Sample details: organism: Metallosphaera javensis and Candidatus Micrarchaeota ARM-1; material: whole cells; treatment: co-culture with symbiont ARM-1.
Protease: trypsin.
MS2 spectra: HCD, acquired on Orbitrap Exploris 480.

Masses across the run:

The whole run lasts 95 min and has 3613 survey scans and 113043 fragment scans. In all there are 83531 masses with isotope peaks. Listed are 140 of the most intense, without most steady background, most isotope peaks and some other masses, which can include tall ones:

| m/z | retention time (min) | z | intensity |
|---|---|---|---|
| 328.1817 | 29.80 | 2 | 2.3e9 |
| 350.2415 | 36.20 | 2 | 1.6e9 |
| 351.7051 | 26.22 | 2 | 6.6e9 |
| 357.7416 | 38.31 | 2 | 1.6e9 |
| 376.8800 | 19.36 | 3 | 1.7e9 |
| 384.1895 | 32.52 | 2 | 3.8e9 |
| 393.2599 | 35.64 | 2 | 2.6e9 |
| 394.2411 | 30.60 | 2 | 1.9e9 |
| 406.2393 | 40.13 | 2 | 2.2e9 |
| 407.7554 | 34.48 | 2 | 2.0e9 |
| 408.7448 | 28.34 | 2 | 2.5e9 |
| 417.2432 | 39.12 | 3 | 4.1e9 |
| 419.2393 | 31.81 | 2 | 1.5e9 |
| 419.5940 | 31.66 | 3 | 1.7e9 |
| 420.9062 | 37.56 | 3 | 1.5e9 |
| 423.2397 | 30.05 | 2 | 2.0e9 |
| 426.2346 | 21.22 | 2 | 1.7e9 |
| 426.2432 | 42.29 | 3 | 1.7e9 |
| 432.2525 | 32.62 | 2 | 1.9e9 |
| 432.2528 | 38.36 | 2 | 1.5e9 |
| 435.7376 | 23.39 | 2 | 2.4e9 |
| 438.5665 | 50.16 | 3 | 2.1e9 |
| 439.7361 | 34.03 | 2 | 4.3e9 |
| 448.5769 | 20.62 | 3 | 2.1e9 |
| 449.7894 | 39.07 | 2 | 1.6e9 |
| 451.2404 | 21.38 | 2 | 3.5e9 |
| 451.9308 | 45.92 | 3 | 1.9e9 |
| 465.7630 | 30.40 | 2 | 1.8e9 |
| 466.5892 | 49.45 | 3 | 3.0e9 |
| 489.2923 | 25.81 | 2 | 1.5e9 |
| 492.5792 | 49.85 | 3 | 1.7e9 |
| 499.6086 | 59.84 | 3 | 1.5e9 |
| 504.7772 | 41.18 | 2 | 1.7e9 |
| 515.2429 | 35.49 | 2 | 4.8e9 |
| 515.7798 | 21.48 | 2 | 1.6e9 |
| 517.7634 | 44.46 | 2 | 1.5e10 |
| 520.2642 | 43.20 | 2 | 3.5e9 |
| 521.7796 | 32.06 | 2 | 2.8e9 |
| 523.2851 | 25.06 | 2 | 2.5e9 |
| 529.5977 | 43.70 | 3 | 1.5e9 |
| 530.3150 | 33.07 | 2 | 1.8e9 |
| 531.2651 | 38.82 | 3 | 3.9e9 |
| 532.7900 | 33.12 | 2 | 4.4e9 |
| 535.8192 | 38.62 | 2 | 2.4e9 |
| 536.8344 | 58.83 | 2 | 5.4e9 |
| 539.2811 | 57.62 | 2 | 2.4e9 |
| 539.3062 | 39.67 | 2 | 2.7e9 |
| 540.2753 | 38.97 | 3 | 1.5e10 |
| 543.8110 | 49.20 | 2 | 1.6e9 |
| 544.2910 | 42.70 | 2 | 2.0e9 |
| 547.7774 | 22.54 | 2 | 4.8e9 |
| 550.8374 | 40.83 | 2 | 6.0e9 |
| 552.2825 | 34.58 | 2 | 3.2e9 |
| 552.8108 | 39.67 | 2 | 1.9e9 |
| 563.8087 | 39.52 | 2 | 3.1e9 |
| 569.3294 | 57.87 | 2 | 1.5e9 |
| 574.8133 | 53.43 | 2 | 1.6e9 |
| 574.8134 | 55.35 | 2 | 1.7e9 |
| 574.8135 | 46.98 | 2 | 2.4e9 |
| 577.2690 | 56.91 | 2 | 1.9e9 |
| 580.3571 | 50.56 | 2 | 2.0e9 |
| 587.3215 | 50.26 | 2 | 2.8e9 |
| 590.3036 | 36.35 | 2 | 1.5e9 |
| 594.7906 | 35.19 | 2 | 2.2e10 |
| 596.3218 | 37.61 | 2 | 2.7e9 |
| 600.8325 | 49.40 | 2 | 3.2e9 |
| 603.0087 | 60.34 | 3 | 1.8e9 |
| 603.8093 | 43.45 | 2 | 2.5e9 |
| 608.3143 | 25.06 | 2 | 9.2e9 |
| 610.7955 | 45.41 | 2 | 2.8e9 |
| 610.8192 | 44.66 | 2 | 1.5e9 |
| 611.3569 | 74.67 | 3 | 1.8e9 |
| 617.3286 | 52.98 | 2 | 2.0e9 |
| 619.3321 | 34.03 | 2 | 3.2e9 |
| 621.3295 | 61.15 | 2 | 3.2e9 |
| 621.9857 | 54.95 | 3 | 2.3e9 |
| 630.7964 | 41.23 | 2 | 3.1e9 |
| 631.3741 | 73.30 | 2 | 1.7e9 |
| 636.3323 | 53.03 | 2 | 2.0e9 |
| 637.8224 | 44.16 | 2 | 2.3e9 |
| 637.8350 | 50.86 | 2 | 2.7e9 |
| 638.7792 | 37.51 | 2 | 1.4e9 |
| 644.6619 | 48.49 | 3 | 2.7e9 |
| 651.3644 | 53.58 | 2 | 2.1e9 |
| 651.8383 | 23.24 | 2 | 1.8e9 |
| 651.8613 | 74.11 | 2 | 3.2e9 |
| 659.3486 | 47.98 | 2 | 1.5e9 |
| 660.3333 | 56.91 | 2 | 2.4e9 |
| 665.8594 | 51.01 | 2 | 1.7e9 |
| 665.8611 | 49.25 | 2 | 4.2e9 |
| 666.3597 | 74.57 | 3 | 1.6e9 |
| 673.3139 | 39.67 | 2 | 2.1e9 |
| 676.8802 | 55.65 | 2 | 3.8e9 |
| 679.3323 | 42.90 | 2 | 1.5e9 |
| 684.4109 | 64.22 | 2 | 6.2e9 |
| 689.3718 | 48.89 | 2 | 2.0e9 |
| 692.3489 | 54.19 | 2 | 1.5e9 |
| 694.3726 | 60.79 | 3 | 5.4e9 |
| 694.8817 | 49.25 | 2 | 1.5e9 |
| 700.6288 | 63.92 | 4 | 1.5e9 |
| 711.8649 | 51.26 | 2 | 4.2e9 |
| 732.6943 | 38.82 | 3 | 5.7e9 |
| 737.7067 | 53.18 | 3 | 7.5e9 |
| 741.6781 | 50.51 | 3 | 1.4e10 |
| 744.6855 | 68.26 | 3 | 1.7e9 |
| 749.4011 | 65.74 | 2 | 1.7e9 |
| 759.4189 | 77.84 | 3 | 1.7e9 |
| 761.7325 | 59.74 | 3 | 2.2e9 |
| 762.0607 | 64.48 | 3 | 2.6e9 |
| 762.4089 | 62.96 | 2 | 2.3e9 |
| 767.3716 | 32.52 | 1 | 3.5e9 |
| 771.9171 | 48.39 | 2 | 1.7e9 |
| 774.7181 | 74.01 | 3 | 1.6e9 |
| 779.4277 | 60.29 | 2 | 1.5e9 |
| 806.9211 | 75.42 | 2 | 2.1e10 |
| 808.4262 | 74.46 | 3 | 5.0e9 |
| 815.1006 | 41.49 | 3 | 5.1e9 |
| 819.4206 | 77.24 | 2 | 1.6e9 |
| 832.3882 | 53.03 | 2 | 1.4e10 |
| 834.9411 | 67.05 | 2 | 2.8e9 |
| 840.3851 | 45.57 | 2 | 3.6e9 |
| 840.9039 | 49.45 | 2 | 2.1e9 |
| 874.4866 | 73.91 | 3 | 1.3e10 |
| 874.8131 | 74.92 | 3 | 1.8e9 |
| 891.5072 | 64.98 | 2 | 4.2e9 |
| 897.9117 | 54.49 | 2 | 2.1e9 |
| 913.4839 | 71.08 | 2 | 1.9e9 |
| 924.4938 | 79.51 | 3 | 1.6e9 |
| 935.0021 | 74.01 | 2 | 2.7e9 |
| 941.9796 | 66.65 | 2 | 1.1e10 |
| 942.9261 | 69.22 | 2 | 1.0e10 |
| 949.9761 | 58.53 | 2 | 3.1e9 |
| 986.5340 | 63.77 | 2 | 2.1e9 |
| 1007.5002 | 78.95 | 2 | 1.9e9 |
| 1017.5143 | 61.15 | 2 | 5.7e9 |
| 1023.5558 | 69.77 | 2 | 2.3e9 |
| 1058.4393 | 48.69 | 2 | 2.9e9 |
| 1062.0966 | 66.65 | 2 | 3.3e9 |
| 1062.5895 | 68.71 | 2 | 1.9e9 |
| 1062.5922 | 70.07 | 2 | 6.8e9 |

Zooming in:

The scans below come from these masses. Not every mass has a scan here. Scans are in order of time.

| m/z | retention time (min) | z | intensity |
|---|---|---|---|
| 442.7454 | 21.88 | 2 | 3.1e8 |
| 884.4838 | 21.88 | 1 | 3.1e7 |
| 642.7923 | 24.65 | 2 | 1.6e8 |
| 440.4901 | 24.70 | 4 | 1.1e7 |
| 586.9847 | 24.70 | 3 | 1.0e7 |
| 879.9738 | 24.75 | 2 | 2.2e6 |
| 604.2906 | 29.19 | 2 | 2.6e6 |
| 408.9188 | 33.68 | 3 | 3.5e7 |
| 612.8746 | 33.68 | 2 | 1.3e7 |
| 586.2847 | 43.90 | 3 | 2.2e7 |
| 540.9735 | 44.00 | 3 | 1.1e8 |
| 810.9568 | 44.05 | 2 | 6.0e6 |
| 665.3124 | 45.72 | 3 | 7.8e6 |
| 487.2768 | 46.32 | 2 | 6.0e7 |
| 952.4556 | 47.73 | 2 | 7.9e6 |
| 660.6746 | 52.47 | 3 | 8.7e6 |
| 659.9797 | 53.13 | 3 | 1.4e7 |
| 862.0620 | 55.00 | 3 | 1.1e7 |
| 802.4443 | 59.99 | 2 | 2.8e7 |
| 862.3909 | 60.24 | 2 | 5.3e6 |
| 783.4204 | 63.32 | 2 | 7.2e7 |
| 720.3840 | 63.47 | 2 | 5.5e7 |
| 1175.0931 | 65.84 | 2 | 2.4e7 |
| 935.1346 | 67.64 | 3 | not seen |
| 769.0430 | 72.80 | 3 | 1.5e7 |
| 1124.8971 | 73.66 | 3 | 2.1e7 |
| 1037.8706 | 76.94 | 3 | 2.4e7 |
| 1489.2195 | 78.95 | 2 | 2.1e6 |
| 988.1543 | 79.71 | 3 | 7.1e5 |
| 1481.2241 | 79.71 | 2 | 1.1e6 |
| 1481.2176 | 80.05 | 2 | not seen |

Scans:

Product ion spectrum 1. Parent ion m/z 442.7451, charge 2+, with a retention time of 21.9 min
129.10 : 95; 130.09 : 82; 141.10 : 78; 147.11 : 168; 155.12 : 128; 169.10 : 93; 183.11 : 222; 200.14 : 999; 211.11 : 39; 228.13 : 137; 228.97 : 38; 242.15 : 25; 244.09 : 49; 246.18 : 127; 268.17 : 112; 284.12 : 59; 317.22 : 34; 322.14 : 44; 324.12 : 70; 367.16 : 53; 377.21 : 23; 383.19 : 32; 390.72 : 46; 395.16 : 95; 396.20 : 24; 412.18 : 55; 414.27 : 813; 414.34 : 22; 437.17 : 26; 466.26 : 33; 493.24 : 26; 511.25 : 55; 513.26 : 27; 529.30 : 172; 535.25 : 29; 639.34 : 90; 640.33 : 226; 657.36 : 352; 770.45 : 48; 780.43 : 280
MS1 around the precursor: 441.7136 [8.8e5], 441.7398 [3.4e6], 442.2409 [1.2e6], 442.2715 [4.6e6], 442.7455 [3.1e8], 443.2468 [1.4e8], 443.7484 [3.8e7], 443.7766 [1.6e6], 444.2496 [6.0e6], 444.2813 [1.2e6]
Ranking: {"NLQDPAVK": "very high, 99%"}
Matched peaks: 147.11 -> y1; 246.18 -> y2; 317.22 -> y3; 414.27 -> y4; 529.30 -> y5; 657.36 -> y6; 770.45 -> y7; 228.13 -> b2; 129.10 -> y1-H2O; 130.09 -> y1-NH3; 639.34 -> y6-H2O; 640.33 -> y6-NH3; 377.21 -> y7-NH3++; 211.11 -> b2-NH3; 200.14 -> a2; 141.10 -> int PA-CO; 169.10 -> int PA; 242.15 -> int LQ; 244.09 -> int QD; 268.17 -> int PAV; 284.12 -> int DPA; 383.19 -> int DPAV; 412.18 -> int QDPA

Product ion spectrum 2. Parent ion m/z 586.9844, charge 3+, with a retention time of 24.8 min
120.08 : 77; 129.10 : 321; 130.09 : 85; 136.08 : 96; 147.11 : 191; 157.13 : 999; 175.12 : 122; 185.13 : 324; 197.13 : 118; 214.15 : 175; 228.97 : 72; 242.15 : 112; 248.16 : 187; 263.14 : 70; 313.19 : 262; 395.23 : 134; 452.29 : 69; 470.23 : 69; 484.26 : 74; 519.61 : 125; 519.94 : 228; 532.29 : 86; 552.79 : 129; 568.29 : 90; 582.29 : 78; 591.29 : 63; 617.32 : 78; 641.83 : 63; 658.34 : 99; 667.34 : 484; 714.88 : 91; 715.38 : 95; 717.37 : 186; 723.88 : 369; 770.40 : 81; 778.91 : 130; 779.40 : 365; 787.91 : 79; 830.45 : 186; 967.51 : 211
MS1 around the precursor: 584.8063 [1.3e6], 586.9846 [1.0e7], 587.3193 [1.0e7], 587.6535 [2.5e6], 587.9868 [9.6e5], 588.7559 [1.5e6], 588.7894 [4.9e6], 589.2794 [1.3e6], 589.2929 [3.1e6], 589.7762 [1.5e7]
Ranking: {"ALQIGTAHHLGQHFTK": "very high, 99%"}
Matched peaks: 147.11 -> y1; 248.16 -> y2; 395.23 -> y3; 532.29 -> y4; 717.37 -> y6; 830.45 -> y7; 967.51 -> y8; 484.26 -> y8++; 552.79 -> y9++; 667.34 -> y12++; 723.88 -> y13++; 787.91 -> y14++; 185.13 -> b2; 313.19 -> b3; 129.10 -> y1-H2O; 130.09 -> y1-NH3; 658.34 -> y12-H2O++; 714.88 -> y13-H2O++; 778.91 -> y14-H2O++; 779.40 -> y14-NH3++; 157.13 -> a2; 214.15 -> int LQ-CO; 242.15 -> int LQ; 120.08 -> imm F; 715.38 -> y13-H2O++ 13C

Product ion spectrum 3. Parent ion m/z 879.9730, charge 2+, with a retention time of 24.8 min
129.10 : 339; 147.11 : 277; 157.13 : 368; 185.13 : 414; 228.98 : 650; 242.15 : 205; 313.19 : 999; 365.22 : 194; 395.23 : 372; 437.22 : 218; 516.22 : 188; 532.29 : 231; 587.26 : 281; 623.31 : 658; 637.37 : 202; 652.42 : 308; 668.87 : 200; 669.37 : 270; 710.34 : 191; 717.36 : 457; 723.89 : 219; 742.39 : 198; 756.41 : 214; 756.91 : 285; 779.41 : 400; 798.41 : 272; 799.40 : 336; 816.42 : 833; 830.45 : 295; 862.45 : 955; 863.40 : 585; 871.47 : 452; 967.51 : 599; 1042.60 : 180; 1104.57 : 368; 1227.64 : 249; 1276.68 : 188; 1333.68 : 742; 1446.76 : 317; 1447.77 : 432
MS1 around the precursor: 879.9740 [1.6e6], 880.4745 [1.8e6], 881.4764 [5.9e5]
Same neutral mass as scan 2, in a different charge state and at about the same time. Shared peaks include scan 2's b3, y1, y3, y4, y6, y7, y8 and y13++.
Ranking: {"ALQIGTAHHLGQHFTK": "very high, 99%"}
Matched peaks: 147.11 -> y1; 395.23 -> y3; 532.29 -> y4; 717.36 -> y6; 830.45 -> y7; 967.51 -> y8; 1104.57 -> y9; 1276.68 -> y11; 1333.68 -> y12; 1446.76 -> y13; 723.89 -> y13++; 185.13 -> b2; 313.19 -> b3; 1227.64 -> b12; 756.41 -> b14++; 129.10 -> y1-H2O; 779.41 -> y14-NH3++; 637.37 -> b7-H2O; 798.41 -> b15-NH3++; 157.13 -> a2; 871.47 -> p-NH3++; 242.15 -> int LQ; 756.91 -> b14++ 13C; 1447.77 -> y13 13C

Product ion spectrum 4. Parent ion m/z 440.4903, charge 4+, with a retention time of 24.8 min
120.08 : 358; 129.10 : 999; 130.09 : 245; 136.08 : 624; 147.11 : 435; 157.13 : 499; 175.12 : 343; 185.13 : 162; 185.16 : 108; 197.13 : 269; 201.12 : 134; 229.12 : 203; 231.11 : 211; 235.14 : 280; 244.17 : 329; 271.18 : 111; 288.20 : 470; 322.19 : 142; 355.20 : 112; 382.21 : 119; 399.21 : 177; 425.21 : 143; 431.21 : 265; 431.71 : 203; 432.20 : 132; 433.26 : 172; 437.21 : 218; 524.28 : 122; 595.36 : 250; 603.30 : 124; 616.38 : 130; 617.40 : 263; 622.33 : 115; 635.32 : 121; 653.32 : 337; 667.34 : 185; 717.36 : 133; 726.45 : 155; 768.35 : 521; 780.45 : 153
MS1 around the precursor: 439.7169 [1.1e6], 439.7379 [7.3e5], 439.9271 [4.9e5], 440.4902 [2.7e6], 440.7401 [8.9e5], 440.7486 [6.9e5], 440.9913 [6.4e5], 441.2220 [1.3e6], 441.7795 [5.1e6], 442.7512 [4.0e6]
Same neutral mass as scan 3, in a different charge state and at about the same time. Shared peaks include that scan's b2, y1 and y6.
Ranking: {"ALQIGTAHHLGQHFTK": "high, 90%"}
Matched peaks: 147.11 -> y1; 717.36 -> y6; 667.34 -> y12++; 185.13 -> b2; 129.10 -> y1-H2O; 130.09 -> y1-NH3; 157.13 -> a2; 120.08 -> imm F

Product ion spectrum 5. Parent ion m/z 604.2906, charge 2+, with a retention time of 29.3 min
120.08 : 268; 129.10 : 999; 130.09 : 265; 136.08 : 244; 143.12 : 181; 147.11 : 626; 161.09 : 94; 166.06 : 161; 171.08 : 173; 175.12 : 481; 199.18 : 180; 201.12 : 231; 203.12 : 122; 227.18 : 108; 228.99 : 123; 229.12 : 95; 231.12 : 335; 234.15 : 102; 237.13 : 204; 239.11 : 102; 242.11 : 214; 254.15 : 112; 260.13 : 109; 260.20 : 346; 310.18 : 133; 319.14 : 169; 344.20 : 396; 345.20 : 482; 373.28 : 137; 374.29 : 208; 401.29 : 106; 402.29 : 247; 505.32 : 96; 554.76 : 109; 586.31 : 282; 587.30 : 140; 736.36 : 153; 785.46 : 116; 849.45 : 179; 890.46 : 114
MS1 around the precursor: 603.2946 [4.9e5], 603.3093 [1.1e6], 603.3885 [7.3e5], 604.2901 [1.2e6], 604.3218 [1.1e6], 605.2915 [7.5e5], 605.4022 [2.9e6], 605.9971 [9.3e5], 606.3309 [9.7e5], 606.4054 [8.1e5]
Ranking: none found

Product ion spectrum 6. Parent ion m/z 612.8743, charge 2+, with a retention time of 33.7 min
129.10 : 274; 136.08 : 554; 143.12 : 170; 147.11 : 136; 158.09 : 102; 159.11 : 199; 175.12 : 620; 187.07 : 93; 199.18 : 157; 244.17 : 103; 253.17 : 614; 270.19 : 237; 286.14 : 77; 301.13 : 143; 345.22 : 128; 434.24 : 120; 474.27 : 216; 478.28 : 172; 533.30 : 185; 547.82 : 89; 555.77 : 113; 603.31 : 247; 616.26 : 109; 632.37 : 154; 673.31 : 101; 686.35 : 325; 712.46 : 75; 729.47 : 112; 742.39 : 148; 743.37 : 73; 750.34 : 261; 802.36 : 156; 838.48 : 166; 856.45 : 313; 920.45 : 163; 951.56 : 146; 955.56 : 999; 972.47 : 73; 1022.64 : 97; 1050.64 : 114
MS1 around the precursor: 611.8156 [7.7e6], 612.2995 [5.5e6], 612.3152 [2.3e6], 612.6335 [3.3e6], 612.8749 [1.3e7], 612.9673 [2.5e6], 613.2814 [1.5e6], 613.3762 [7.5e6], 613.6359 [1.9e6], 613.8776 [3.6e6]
Ranking: {"LRPETIQLVR": "very high, 99%"}
Matched peaks: 175.12 -> y1; 729.47 -> y6; 955.56 -> y8; 478.28 -> y8++; 270.19 -> b2; 838.48 -> b7; 951.56 -> b8; 1050.64 -> b9; 158.09 -> y1-NH3; 547.82 -> y9-NH3++; 253.17 -> b2-NH3; 1022.64 -> a9

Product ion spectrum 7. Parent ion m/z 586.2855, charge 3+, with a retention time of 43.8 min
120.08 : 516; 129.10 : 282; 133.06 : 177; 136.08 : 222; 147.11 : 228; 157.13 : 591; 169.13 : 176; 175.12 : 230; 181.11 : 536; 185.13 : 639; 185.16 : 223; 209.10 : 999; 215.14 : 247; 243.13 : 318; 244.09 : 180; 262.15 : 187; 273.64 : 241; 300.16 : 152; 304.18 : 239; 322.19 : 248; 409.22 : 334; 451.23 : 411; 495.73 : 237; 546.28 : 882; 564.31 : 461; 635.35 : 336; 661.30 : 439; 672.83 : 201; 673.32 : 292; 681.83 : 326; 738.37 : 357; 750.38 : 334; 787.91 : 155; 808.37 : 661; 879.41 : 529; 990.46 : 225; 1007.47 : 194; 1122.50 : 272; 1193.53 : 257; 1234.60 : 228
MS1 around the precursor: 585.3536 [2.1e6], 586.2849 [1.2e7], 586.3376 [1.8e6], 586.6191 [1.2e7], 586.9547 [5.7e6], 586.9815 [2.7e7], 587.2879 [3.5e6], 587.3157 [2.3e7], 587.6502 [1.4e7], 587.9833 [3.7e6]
Ranking: {"HAIELADQAFDHFSR": "very high, 99%"}
Matched peaks: 175.12 -> y1; 262.15 -> y2; 409.22 -> y3; 546.28 -> y4; 273.64 -> y4++; 661.30 -> y5; 808.37 -> y6; 879.41 -> y7; 1007.47 -> y8; 1122.50 -> y9; 1193.53 -> y10; 209.10 -> b2; 322.19 -> b3; 451.23 -> b4; 564.31 -> b5; 635.35 -> b6; 750.38 -> b7; 495.73 -> y8-NH3++; 304.18 -> b3-H2O; 181.11 -> a2; 157.13 -> int AI-CO; 185.13 -> int AI; 215.14 -> int IE-CO; 243.13 -> int IE; 244.09 -> int DQ; 300.16 -> int LAD; 120.08 -> imm F

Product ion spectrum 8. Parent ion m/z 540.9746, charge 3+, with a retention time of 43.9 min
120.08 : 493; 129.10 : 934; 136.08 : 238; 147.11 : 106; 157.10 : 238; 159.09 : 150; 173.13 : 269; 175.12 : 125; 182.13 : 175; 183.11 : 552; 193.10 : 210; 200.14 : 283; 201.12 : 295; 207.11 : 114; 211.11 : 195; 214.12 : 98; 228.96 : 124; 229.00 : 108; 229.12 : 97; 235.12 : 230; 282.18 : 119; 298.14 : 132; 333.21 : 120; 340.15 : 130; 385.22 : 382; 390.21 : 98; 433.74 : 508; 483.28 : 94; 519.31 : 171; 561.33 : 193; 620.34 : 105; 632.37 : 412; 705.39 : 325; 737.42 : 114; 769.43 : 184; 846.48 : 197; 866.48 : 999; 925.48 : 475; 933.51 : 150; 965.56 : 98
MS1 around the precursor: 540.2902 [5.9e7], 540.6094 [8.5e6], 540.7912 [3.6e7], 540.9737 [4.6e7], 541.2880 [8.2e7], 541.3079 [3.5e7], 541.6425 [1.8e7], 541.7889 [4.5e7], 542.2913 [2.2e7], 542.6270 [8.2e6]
Ranking: {"QVEVSIVPHAISSVR": "high, 90%"}
Matched peaks: 175.12 -> y1; 561.33 -> y5; 632.37 -> y6; 769.43 -> y7; 385.22 -> y7++; 866.48 -> y8; 433.74 -> y8++; 965.56 -> y9; 483.28 -> y9++; 211.11 -> b2-NH3; 340.15 -> b3-NH3; 737.42 -> b7-H2O; 200.14 -> a2

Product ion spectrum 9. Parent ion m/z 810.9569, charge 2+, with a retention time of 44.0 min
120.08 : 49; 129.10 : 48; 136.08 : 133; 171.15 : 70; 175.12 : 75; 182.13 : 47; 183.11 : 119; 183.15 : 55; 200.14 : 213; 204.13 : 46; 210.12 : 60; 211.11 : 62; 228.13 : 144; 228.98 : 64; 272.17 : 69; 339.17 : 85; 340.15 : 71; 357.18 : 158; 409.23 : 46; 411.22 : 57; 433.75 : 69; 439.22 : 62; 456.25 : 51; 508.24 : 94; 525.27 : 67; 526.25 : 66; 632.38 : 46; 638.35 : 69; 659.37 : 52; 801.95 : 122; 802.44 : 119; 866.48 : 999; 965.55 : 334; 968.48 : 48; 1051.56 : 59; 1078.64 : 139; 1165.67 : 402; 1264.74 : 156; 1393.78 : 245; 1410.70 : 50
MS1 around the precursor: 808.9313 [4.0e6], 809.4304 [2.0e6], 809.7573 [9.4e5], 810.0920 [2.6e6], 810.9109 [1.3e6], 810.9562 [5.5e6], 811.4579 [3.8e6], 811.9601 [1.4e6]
Same neutral mass as scan 8, in a different charge state and at about the same time. Shared peaks include scan 8's y1, y6, y8, y8++ and y9.
Ranking: {"QVEVSIVPHAISSVR": "very high, 99%"}
Matched peaks: 175.12 -> y1; 632.38 -> y6; 866.48 -> y8; 433.75 -> y8++; 965.55 -> y9; 1078.64 -> y10; 1165.67 -> y11; 1264.74 -> y12; 1393.78 -> y13; 228.13 -> b2; 357.18 -> b3; 456.25 -> b4; 210.12 -> b2-H2O; 211.11 -> b2-NH3; 339.17 -> b3-H2O; 340.15 -> b3-NH3; 439.22 -> b4-NH3; 525.27 -> b5-H2O; 526.25 -> b5-NH3; 638.35 -> b6-H2O; 200.14 -> a2; 801.95 -> p-H2O++; 802.44 -> p-NH3++

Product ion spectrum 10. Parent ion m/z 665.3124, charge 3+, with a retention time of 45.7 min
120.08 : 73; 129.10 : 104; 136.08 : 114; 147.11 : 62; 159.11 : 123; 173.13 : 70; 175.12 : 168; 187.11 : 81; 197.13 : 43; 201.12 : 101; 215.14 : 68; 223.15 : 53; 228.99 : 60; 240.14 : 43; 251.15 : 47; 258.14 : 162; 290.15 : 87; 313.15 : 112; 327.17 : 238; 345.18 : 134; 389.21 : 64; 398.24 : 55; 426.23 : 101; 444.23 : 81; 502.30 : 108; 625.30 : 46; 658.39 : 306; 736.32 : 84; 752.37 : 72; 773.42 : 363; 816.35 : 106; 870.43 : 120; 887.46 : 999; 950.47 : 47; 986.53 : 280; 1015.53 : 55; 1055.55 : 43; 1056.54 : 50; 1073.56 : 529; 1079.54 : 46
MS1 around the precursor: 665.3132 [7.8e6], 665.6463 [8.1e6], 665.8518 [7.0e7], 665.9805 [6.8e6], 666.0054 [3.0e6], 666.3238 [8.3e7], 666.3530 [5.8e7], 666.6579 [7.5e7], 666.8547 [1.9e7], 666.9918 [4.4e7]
Ranking: {"KYDSNQITVEPM[+15.9949]DYFK": "high, 90%"}
Matched peaks: 147.11 -> y1; 816.35 -> y6; 736.32 -> b6; 950.47 -> b8; 129.10 -> y1-H2O; 120.08 -> imm F; 136.08 -> imm Y

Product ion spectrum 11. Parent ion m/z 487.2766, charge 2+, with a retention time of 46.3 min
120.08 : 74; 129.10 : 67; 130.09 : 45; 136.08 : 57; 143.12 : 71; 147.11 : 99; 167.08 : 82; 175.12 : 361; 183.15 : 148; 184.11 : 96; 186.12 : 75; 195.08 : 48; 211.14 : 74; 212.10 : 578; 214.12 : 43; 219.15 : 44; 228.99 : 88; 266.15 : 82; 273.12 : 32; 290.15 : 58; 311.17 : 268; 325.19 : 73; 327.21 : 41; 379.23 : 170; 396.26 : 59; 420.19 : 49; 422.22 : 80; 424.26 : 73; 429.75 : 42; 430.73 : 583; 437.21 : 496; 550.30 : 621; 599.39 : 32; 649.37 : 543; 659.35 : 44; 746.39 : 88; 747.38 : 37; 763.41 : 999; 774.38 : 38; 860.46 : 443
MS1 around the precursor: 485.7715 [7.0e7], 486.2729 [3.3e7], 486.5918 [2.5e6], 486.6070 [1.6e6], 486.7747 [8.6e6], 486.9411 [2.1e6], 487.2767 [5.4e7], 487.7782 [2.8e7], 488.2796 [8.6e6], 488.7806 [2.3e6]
Ranking: {"IPNVIFDR": "very high, 99%"}
Matched peaks: 175.12 -> y1; 290.15 -> y2; 437.21 -> y3; 550.30 -> y4; 649.37 -> y5; 763.41 -> y6; 860.46 -> y7; 430.73 -> y7++; 211.14 -> b2; 325.19 -> b3; 424.26 -> b4; 273.12 -> y2-NH3; 420.19 -> y3-NH3; 746.39 -> y6-NH3; 422.22 -> y7-NH3++; 183.15 -> a2; 396.26 -> a4; 184.11 -> int PN-CO; 186.12 -> int NV-CO; 212.10 -> int PN; 214.12 -> int NV; 311.17 -> int PNV; 327.21 -> int NVI; 120.08 -> imm F

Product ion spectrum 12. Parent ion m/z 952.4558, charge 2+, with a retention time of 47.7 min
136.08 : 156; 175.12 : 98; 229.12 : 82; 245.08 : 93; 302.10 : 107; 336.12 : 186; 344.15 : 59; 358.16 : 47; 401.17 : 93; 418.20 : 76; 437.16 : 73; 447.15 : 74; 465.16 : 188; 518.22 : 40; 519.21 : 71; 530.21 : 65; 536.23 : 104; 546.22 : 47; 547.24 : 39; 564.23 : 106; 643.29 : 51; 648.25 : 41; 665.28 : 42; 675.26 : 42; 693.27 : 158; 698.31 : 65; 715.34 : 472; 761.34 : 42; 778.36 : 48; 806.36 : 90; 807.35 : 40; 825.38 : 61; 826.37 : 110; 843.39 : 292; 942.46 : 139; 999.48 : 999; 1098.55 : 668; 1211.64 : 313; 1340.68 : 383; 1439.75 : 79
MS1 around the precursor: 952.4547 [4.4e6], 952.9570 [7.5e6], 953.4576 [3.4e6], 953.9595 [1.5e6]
Ranking: {"YGDEVEIIGVQPAENDR": "high, 90%"}
Matched peaks: 175.12 -> y1; 1098.55 -> y10; 1211.64 -> y11; 1340.68 -> y12; 1439.75 -> y13; 336.12 -> b3; 465.16 -> b4; 564.23 -> b5; 693.27 -> b6; 806.36 -> b7; 447.15 -> b4-H2O; 546.22 -> b5-H2O; 675.26 -> b6-H2O; 437.16 -> a4; 536.23 -> a5; 665.28 -> a6; 778.36 -> a7; 229.12 -> int EV; 245.08 -> int DE; 302.10 -> int GDE; 344.15 -> int DEV; 358.16 -> int EVE; 401.17 -> int GDEV; 136.08 -> imm Y

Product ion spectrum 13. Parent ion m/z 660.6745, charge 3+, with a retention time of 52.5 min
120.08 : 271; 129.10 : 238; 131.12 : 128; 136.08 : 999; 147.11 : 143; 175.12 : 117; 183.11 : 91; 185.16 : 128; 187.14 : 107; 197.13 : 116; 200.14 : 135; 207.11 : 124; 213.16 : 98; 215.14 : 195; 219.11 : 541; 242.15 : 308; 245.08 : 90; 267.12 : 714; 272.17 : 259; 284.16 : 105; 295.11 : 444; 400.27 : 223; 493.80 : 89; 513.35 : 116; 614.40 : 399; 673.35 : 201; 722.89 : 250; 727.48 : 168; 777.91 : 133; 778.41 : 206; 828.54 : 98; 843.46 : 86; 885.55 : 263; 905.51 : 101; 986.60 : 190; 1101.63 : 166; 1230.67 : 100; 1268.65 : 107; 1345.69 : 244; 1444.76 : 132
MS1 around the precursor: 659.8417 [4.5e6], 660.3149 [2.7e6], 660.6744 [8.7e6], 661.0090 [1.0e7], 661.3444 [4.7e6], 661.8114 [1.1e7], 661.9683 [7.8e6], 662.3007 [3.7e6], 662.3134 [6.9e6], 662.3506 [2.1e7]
Ranking: {"YMLQVDEDTGTITIKPR": "very high, 99%"}
Matched peaks: 175.12 -> y1; 272.17 -> y2; 400.27 -> y3; 513.35 -> y4; 614.40 -> y5; 727.48 -> y6; 828.54 -> y7; 885.55 -> y8; 986.60 -> y9; 493.80 -> y9++; 1101.63 -> y10; 1230.67 -> y11; 1345.69 -> y12; 673.35 -> y12++; 1444.76 -> y13; 722.89 -> y13++; 843.46 -> y15++; 295.11 -> b2; 777.91 -> y14-H2O++; 778.41 -> y14-NH3++; 267.12 -> a2; 187.14 -> int TI-CO; 197.13 -> int TI-H2O; 215.14 -> int TI; 242.15 -> int LQ; 245.08 -> int DE; 136.08 -> imm Y

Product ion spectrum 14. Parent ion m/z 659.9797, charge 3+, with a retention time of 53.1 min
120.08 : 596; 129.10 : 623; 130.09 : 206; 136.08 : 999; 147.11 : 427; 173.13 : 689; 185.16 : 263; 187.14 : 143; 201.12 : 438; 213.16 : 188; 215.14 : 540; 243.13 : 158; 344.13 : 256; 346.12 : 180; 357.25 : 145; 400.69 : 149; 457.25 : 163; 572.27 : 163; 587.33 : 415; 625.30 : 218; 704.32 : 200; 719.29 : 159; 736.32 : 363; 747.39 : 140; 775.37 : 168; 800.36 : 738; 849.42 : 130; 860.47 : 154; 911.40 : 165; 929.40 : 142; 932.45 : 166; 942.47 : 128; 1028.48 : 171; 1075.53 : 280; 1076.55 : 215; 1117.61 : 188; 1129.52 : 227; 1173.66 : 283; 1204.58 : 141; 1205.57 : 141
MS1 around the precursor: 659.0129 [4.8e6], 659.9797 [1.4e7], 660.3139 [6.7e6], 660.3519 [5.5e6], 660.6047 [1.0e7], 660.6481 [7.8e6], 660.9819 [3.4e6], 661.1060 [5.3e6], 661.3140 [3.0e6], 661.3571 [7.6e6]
Compared with scan 10, the neutral mass is about 16.00 Da lighter. Shared peaks include scan 10's b6 and y1. Moved by the same mass: that scan's y6 to 800.36.
Ranking: {"KYDSNQITVEPMDYFK": "very high, 99%"}
Matched peaks: 147.11 -> y1; 457.25 -> y3; 572.27 -> y4; 800.36 -> y6; 400.69 -> y6++; 929.40 -> y7; 1028.48 -> y8; 1129.52 -> y9; 736.32 -> b6; 849.42 -> b7; 129.10 -> y1-H2O; 130.09 -> y1-NH3; 911.40 -> y7-H2O; 719.29 -> b6-NH3; 932.45 -> b8-H2O; 173.13 -> int TV-CO; 187.14 -> int IT-CO; 201.12 -> int TV; 215.14 -> int IT; 344.13 -> int PMD; 120.08 -> imm F; 136.08 -> imm Y

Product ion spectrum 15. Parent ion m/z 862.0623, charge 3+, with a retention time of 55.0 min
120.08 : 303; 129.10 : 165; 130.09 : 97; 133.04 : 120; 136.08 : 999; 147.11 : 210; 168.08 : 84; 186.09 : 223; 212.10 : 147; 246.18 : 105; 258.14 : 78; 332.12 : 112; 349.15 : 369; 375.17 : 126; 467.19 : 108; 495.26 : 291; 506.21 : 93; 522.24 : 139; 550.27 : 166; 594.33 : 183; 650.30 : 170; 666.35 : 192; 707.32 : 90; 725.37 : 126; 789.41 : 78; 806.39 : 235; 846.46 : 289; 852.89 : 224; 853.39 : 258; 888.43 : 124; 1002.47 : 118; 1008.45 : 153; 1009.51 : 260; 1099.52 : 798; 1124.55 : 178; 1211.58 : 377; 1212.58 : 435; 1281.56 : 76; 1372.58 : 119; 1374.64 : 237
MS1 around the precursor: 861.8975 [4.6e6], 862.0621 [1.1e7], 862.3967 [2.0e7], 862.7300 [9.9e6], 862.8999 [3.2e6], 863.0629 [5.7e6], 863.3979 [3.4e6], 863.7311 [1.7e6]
Ranking: {"GHNNVQGVSDFGC[+57.0215]LPNYMVGYQK": "very high, 99%"}
Matched peaks: 147.11 -> y1; 495.26 -> y4; 594.33 -> y5; 725.37 -> y6; 888.43 -> y7; 1002.47 -> y8; 1099.52 -> y9; 550.27 -> y9++; 522.24 -> b5; 650.30 -> b6; 707.32 -> b7; 806.39 -> b8; 1008.45 -> b10; 129.10 -> y1-H2O; 130.09 -> y1-NH3; 258.14 -> y2-NH3; 186.09 -> int QG; 212.10 -> int PN; 349.15 -> int GYQ; 375.17 -> int PNY; 506.21 -> int PNYM; 120.08 -> imm F; 133.04 -> imm C(cam); 136.08 -> imm Y

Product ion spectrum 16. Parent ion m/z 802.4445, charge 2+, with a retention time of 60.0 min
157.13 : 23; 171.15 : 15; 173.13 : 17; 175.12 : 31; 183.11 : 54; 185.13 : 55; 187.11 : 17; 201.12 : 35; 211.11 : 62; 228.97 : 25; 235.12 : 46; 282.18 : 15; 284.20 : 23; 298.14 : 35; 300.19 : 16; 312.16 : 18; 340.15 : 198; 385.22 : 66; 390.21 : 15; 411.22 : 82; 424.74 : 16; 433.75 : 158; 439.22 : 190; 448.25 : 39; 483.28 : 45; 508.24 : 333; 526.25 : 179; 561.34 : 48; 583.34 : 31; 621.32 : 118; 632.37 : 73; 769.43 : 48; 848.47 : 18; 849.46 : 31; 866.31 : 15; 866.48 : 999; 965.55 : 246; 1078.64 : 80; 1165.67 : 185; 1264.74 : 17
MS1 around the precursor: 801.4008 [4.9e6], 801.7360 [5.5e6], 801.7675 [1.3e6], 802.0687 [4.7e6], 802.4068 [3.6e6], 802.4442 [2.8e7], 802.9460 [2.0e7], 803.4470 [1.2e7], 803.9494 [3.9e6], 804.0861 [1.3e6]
Relative to scan 9, this peptide measures about 17.02 Da lighter. Recurring here: that scan's y1, y6, y8, y8++, y9, y10, y11 and y12. Shifted by that mass: scan 9's b2 to 211.11, b3 to 340.15, b4 to 439.22.
Ranking: {"[-17.0265]-QVEVSIVPHAISSVR": "very high, 99%"}
Matched peaks: 175.12 -> y1; 448.25 -> y4; 561.34 -> y5; 632.37 -> y6; 769.43 -> y7; 385.22 -> y7++; 866.48 -> y8; 433.75 -> y8++; 965.55 -> y9; 483.28 -> y9++; 1078.64 -> y10; 1165.67 -> y11; 583.34 -> y11++; 1264.74 -> y12; 211.11 -> b2; 340.15 -> b3; 439.22 -> b4; 526.25 -> b5; 848.47 -> y8-H2O; 849.46 -> y8-NH3; 424.74 -> y8-H2O++; 508.24 -> b5-H2O; 621.32 -> b6-H2O; 183.11 -> a2; 312.16 -> a3; 411.22 -> a4; 157.13 -> int AI-CO; 173.13 -> int SI-CO; 185.13 -> int AI; 187.11 -> int VS; 201.12 -> int SI; 235.12 -> int PH; 282.18 -> int VSI-H2O; 300.19 -> int VSI

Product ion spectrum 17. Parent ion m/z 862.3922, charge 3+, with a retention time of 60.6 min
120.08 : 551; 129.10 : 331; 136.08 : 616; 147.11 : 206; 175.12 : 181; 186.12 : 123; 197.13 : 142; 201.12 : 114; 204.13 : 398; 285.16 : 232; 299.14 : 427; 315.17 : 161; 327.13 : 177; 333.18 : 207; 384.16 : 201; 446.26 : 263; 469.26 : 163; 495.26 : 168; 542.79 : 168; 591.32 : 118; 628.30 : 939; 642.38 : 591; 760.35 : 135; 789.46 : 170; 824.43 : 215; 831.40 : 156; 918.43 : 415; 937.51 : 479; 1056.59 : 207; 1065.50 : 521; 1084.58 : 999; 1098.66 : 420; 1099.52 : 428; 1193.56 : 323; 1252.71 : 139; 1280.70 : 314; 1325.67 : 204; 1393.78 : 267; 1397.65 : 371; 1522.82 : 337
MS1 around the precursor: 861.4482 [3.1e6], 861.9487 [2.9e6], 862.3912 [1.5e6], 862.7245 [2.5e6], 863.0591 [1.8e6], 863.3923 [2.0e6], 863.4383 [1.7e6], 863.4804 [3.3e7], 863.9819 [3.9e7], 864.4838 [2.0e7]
Ranking: {"GHNN[+0.9840]VQGVSDFGC[+57.0215]LPNYMVGYQK": "very low, 15%", "GHN[+0.9840]NVQGVSDFGC[+57.0215]LPNYMVGYQK": "very low, 15%", "GHNNVQ[+0.9840]GVSDFGC[+57.0215]LPNYMVGYQK": "very low, 10%", "GHNNVQGVSDFGC[+57.0215]LPNYMVGYQK with an M+1 precursor": "very low, 10%", "something unlisted": "low, 50%"}
Matched peaks (top candidate): 147.11 -> y1; 495.26 -> y4; 1099.52 -> y9; 129.10 -> y1-H2O; 120.08 -> imm F; 136.08 -> imm Y

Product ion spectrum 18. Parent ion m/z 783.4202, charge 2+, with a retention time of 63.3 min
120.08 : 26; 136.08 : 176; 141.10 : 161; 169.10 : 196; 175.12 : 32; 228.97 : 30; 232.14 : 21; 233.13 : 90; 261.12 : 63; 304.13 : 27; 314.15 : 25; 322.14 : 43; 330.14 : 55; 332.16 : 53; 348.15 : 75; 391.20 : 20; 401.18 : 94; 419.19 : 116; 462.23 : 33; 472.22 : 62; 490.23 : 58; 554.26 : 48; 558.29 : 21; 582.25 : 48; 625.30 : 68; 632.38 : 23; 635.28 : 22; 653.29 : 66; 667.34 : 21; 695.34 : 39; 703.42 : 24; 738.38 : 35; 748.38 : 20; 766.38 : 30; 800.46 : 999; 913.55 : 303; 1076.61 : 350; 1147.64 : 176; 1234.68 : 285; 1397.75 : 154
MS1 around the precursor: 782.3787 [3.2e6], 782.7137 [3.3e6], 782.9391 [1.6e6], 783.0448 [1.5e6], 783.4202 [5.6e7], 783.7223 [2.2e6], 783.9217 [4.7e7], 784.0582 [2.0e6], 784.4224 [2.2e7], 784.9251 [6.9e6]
Ranking: {"APYSAYLPASSLLGR": "very high, 99%"}
Matched peaks: 175.12 -> y1; 232.14 -> y2; 632.38 -> y6; 703.42 -> y7; 800.46 -> y8; 913.55 -> y9; 1076.61 -> y10; 1147.64 -> y11; 1234.68 -> y12; 1397.75 -> y13; 169.10 -> b2; 332.16 -> b3; 419.19 -> b4; 490.23 -> b5; 653.29 -> b6; 766.38 -> b7; 314.15 -> b3-H2O; 401.18 -> b4-H2O; 472.22 -> b5-H2O; 635.28 -> b6-H2O; 141.10 -> a2; 391.20 -> a4; 462.23 -> a5; 625.30 -> a6; 738.38 -> a7; 233.13 -> int PY-CO; 261.12 -> int PY; 304.13 -> int YSA-H2O; 322.14 -> int YSA; 330.14 -> int PYS-H2O; 348.15 -> int PYS; 582.25 -> int PYSAY; 695.34 -> int PYSAYL; 136.08 -> imm Y

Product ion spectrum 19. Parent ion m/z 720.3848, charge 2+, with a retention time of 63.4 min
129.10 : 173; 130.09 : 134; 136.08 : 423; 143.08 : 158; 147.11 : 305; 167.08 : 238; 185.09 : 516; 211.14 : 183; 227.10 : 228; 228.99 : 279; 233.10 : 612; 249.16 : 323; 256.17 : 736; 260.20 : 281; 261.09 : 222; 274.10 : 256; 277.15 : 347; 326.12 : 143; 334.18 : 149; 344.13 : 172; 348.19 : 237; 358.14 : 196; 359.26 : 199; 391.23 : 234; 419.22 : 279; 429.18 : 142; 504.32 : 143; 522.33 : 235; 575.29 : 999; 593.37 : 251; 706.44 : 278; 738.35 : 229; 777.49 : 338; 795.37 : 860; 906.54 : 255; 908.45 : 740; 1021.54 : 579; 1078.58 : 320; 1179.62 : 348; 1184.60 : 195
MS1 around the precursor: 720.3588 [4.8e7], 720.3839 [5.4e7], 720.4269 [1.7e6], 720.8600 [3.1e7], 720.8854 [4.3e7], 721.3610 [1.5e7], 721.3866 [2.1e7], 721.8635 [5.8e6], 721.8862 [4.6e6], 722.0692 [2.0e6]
Ranking: {"AALYLLGYPEMAK": "very high, 99%"}
Matched peaks: 147.11 -> y1; 575.29 -> y5; 738.35 -> y6; 795.37 -> y7; 908.45 -> y8; 1021.54 -> y9; 1184.60 -> y10; 143.08 -> b2; 256.17 -> b3; 419.22 -> b4; 129.10 -> y1-H2O; 130.09 -> y1-NH3; 391.23 -> a4; 227.10 -> int PE; 249.16 -> int LY-CO; 277.15 -> int LY; 334.18 -> int LGY; 348.19 -> int ALY; 358.14 -> int PEM; 429.18 -> int PEMA; 136.08 -> imm Y
Another precursor seems to contribute: EMTGDEALAYVLK [z=2] - 260.20 -> y2; 261.09 -> b2; 359.26 -> y3; 522.33 -> y4; 593.37 -> y5; 777.49 -> y7; 1078.58 -> y10; 1179.62 -> y11

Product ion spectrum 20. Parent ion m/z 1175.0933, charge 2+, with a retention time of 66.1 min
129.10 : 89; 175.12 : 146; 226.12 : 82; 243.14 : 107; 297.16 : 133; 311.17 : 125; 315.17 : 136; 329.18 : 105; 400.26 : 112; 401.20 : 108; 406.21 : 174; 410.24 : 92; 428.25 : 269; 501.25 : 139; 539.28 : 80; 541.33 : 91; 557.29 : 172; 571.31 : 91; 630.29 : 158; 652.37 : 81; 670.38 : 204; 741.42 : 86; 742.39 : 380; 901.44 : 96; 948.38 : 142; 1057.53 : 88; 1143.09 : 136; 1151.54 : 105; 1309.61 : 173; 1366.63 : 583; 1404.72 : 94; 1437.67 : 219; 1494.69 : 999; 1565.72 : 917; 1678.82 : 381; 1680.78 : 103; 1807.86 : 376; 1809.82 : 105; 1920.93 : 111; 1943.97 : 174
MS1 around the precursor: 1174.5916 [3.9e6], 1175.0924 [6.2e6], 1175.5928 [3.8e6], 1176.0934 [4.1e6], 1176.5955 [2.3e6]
Ranking: {"NKYPDVDIFTVSIDPEINNR": "high, 90%"}
Matched peaks: 175.12 -> y1; 742.39 -> y6; 1057.53 -> y9; 1404.72 -> y12; 1943.97 -> y17; 243.14 -> b2; 406.21 -> b3; 226.12 -> b2-NH3

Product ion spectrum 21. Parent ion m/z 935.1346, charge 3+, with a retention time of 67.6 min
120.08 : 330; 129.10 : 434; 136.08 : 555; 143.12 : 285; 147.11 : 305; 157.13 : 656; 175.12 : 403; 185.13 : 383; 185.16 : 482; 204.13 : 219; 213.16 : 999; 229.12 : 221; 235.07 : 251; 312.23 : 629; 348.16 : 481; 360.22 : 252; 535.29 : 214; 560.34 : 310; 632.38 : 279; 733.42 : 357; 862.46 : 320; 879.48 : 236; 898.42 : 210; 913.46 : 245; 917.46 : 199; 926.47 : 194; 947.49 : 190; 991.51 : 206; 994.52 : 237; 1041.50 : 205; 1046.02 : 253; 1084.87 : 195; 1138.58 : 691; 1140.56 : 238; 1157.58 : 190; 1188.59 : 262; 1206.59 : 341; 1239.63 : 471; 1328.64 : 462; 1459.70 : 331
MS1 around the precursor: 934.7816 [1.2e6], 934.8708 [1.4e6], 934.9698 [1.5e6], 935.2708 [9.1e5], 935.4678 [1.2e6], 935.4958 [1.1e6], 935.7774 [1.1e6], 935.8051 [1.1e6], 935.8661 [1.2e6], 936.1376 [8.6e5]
Ranking: no confident match

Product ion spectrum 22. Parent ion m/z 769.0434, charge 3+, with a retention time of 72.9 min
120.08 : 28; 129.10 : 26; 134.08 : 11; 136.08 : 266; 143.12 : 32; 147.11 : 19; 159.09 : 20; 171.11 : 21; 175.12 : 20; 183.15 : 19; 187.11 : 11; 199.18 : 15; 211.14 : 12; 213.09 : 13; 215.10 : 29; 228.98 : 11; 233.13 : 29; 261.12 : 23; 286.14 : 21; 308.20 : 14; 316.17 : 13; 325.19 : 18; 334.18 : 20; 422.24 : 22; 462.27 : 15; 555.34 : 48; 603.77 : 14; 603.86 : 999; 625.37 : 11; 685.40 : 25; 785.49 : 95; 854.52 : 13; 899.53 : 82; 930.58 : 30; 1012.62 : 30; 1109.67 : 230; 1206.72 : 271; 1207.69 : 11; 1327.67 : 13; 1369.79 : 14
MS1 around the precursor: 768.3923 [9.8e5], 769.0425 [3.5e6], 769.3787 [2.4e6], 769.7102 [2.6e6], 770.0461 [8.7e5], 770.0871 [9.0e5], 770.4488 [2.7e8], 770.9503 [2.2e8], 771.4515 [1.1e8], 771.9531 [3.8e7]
Ranking: {"VDAYLTEWNSSDWIHEVIK": "high, 90%"}
Matched peaks: 147.11 -> y1; 625.37 -> y5; 1327.67 -> y11; 215.10 -> b2; 286.14 -> b3; 129.10 -> y1-H2O; 187.11 -> a2; 136.08 -> imm Y; 159.09 -> imm W

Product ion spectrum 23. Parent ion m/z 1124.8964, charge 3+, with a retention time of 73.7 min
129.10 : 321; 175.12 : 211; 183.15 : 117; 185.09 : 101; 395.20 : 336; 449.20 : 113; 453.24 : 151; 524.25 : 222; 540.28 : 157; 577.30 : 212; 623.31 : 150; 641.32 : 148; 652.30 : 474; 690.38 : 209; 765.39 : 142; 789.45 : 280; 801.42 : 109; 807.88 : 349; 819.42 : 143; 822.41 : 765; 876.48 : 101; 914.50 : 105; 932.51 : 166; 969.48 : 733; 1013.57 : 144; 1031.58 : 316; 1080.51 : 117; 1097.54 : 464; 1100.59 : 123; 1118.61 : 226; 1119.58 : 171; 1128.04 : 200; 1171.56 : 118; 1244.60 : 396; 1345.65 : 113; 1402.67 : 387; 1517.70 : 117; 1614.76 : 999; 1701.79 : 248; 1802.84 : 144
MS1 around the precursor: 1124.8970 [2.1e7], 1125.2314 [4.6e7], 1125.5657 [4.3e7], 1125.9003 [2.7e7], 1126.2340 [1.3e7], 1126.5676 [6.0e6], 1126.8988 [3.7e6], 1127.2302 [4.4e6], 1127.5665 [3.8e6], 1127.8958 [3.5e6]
Ranking: {"EIKDGYLLVSPLGGQTSPDGTFQFGIQEGYR": "very high, 99%"}
Matched peaks: 175.12 -> y1; 395.20 -> y3; 524.25 -> y4; 652.30 -> y5; 765.39 -> y6; 822.41 -> y7; 969.48 -> y8; 1097.54 -> y9; 1244.60 -> y10; 1345.65 -> y11; 1402.67 -> y12; 1517.70 -> y13; 1614.76 -> y14; 807.88 -> y14++; 1701.79 -> y15; 1802.84 -> y16; 1128.04 -> y21++; 1171.56 -> y22++; 819.42 -> b7; 932.51 -> b8; 1031.58 -> b9; 1118.61 -> b10; 1080.51 -> y9-NH3; 801.42 -> b7-H2O; 914.50 -> b8-H2O; 1013.57 -> b9-H2O; 1100.59 -> b10-H2O; 185.09 -> int SP; 449.20 -> int DGYL; 453.24 -> int PLGGQ

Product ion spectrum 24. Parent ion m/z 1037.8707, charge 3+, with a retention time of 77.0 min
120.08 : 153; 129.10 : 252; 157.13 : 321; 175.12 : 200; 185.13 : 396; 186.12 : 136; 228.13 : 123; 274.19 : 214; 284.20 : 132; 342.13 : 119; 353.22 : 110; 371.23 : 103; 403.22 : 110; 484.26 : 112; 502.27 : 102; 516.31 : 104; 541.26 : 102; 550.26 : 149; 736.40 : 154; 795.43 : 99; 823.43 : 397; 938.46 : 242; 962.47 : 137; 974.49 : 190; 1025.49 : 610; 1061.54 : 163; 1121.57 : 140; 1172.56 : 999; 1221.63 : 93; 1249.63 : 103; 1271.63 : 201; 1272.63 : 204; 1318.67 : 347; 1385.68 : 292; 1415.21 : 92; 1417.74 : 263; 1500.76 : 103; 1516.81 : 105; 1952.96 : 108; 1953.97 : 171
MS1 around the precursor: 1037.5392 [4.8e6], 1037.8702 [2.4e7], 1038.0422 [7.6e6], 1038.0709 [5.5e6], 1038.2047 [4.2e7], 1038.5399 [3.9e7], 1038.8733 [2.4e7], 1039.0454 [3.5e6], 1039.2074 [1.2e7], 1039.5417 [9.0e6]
Ranking: {"ALVSMLTTEVKPEDLLN[+0.9840]VFADSGYIEVR with an M+1 precursor": "high, 90%"}
Matched peaks: 175.12 -> y1; 274.19 -> y2; 736.40 -> y6; 823.43 -> y7; 938.46 -> y8; 185.13 -> b2; 284.20 -> b3; 371.23 -> b4; 502.27 -> b5; 353.22 -> b4-H2O; 484.26 -> b5-H2O; 157.13 -> a2; 342.13 -> int PED; 120.08 -> imm F

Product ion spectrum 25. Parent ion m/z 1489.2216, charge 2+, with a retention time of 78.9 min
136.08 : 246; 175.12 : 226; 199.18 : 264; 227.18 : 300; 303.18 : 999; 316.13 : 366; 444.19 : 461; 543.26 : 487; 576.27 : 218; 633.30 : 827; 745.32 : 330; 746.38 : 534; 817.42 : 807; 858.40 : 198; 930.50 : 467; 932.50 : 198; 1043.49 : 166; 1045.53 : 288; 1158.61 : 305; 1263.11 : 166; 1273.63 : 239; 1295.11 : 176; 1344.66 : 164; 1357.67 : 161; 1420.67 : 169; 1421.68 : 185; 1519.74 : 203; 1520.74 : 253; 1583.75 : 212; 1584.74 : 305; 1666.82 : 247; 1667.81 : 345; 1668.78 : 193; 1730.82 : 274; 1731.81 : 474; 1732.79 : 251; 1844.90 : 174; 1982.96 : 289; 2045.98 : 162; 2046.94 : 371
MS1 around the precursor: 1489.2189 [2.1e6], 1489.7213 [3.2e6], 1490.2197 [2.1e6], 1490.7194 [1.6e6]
Ranking: {"LIYPAM[+15.9949]QVSDIFYM[+15.9949]DLDIALGGTDQR": "very high, 99%"}
Matched peaks: 175.12 -> y1; 303.18 -> y2; 576.27 -> y5; 633.30 -> y6; 746.38 -> y7; 817.42 -> y8; 930.50 -> y9; 1045.53 -> y10; 1158.61 -> y11; 1273.63 -> y12; 1420.67 -> y13; 1583.75 -> y14; 227.18 -> b2; 932.50 -> b8; 1519.74 -> y14-CH4SO; 1666.82 -> y15-CH4SO; 199.18 -> a2; 316.13 -> int PAM[+15.9949]; 444.19 -> int PAM[+15.9949]Q; 543.26 -> int PAM[+15.9949]QV; 136.08 -> imm Y; 1421.68 -> y13 13C; 1520.74 -> y14-CH4SO 13C; 1584.74 -> y14 13C; 1667.81 -> y15-CH4SO 13C

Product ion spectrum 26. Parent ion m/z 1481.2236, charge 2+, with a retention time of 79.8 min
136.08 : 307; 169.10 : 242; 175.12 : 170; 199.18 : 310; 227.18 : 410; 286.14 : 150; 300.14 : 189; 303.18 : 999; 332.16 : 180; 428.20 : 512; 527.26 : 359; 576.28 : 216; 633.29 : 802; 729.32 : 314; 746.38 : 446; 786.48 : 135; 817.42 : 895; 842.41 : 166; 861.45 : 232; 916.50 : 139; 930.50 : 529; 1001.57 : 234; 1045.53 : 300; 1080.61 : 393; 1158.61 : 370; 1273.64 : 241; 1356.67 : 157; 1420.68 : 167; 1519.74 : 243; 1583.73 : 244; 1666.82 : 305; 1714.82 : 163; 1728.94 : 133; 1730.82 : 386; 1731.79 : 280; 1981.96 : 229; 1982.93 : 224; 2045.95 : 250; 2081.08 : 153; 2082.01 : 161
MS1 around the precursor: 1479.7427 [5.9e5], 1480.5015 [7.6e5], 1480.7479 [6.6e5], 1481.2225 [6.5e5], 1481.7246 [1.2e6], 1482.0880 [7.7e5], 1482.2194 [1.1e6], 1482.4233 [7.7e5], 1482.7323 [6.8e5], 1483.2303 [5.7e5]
Against scan 25, this peptide measures about 16.00 Da lighter. Recurring here: that scan's y6, y7, y9, y10, y11, y12, y13 and y14. Shifted by that mass: that scan's b8 to 916.50.
Ranking: {"LIYPAMQVSDIFYM[+15.9949]DLDIALGGTDQR": "very high, 99%"}
Matched peaks: 175.12 -> y1; 303.18 -> y2; 576.28 -> y5; 633.29 -> y6; 746.38 -> y7; 930.50 -> y9; 1045.53 -> y10; 1158.61 -> y11; 1273.64 -> y12; 1420.68 -> y13; 1583.73 -> y14; 1730.82 -> y15; 2045.95 -> y18; 227.18 -> b2; 916.50 -> b8; 1356.67 -> y13-CH4SO; 1519.74 -> y14-CH4SO; 1666.82 -> y15-CH4SO; 1981.96 -> y18-CH4SO; 199.18 -> a2; 169.10 -> int PA; 300.14 -> int PAM; 332.16 -> int YPA; 428.20 -> int PAMQ; 527.26 -> int PAMQV; 136.08 -> imm Y

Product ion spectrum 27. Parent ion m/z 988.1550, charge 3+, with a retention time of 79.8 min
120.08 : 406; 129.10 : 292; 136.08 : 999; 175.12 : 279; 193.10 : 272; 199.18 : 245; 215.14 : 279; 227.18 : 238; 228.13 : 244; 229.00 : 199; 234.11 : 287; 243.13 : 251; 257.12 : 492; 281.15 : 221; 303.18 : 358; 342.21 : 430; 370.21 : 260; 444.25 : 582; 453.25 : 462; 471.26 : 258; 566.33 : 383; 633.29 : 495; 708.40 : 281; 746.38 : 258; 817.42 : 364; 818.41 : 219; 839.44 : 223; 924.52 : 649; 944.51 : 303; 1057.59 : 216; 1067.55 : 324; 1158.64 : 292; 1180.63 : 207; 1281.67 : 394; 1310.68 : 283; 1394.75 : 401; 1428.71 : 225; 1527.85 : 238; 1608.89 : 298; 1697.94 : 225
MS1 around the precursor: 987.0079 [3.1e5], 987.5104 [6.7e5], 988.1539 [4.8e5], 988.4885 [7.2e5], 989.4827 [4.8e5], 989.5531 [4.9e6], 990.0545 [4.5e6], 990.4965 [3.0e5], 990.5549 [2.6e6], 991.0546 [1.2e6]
Ranking: {"LIYPAMQVSDIFYM[+15.9949]DLDIALGGTDQR with an M+1 precursor": "low, 45%", "LIYPAM[+15.9949]QVSDIFYMDLDIALGGTDQR with an M+1 precursor": "very low, 10%", "something unlisted": "low, 45%"}
Same sequence; the site is what is uncertain.
Matched peaks (top candidate): 175.12 -> y1; 303.18 -> y2; 633.29 -> y6; 746.38 -> y7; 227.18 -> b2; 817.42 -> b7; 199.18 -> a2; 228.13 -> int LGG; 120.08 -> imm F; 136.08 -> imm Y

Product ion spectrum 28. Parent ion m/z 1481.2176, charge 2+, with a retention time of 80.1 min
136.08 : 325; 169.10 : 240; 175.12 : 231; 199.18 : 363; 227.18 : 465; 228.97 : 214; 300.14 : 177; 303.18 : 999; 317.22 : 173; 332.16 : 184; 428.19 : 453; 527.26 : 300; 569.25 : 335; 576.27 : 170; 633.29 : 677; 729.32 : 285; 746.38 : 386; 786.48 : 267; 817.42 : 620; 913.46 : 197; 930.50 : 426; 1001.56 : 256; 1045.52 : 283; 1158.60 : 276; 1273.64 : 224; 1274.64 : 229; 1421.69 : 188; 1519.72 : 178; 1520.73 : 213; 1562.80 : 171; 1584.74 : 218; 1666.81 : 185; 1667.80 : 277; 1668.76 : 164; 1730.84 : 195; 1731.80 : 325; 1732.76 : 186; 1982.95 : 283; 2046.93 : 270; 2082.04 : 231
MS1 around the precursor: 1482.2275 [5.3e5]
Same precursor as scan 26 and at about the same time. Recurring here: that scan's y2, y5, y6, y7, y9, y10, y11 and y12.
Ranking: {"LIYPAMQVSDIFYM[+15.9949]DLDIALGGTDQR": "low, 50%", "LIYPAM[+15.9949]QVSDIFYMDLDIALGGTDQR": "very low, 35%"}
Same sequence; the site is what is uncertain.
Matched peaks (top candidate): 175.12 -> y1; 303.18 -> y2; 576.27 -> y5; 633.29 -> y6; 746.38 -> y7; 930.50 -> y9; 1045.52 -> y10; 1158.60 -> y11; 1273.64 -> y12; 227.18 -> b2; 1666.81 -> y15-CH4SO; 199.18 -> a2; 169.10 -> int PA; 300.14 -> int PAM; 332.16 -> int YPA; 428.19 -> int PAMQ; 527.26 -> int PAMQV; 136.08 -> imm Y; 1274.64 -> y12 13C; 1667.80 -> y15-CH4SO 13C

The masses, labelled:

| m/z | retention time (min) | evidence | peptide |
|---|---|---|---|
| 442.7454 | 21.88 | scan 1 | NLQDPAVK |
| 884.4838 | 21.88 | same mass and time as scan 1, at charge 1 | NLQDPAVK |
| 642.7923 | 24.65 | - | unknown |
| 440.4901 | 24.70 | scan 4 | ALQIGTAHHLGQHFTK |
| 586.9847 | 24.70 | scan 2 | ALQIGTAHHLGQHFTK |
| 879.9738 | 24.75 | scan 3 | ALQIGTAHHLGQHFTK |
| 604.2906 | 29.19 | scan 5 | unknown |
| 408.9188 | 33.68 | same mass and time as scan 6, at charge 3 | LRPETIQLVR |
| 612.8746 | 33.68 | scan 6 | LRPETIQLVR |
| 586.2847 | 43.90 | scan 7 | HAIELADQAFDHFSR |
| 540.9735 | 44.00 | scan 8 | QVEVSIVPHAISSVR |
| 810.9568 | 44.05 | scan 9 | QVEVSIVPHAISSVR |
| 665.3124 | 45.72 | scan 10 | KYDSNQITVEPM[+15.9949]DYFK |
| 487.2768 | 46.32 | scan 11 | IPNVIFDR |
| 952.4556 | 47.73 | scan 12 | YGDEVEIIGVQPAENDR |
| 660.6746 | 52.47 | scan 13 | YMLQVDEDTGTITIKPR |
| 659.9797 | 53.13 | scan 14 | KYDSNQITVEPMDYFK |
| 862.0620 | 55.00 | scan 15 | GHNNVQGVSDFGC[+57.0215]LPNYMVGYQK |
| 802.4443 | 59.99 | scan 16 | [-17.0265]-QVEVSIVPHAISSVR |
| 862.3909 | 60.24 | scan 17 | GHNN[+0.9840]VQGVSDFGC[+57.0215]LPNYMVGYQK (only a guess) |
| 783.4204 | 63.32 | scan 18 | APYSAYLPASSLLGR |
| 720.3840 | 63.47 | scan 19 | AALYLLGYPEMAK |
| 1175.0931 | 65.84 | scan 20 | NKYPDVDIFTVSIDPEINNR |
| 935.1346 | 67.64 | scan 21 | unknown |
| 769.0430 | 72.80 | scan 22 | VDAYLTEWNSSDWIHEVIK |
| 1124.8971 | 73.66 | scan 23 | EIKDGYLLVSPLGGQTSPDGTFQFGIQEGYR |
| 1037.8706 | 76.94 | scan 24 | ALVSMLTTEVKPEDLLN[+0.9840]VFADSGYIEVR with an M+1 precursor |
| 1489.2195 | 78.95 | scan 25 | LIYPAM[+15.9949]QVSDIFYM[+15.9949]DLDIALGGTDQR |
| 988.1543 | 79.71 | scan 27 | LIYPAMQVSDIFYM[+15.9949]DLDIALGGTDQR with an M+1 precursor (only a guess) |
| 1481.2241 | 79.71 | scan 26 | LIYPAMQVSDIFYM[+15.9949]DLDIALGGTDQR |
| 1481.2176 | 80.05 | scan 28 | LIYPAMQVSDIFYM[+15.9949]DLDIALGGTDQR (site uncertain) |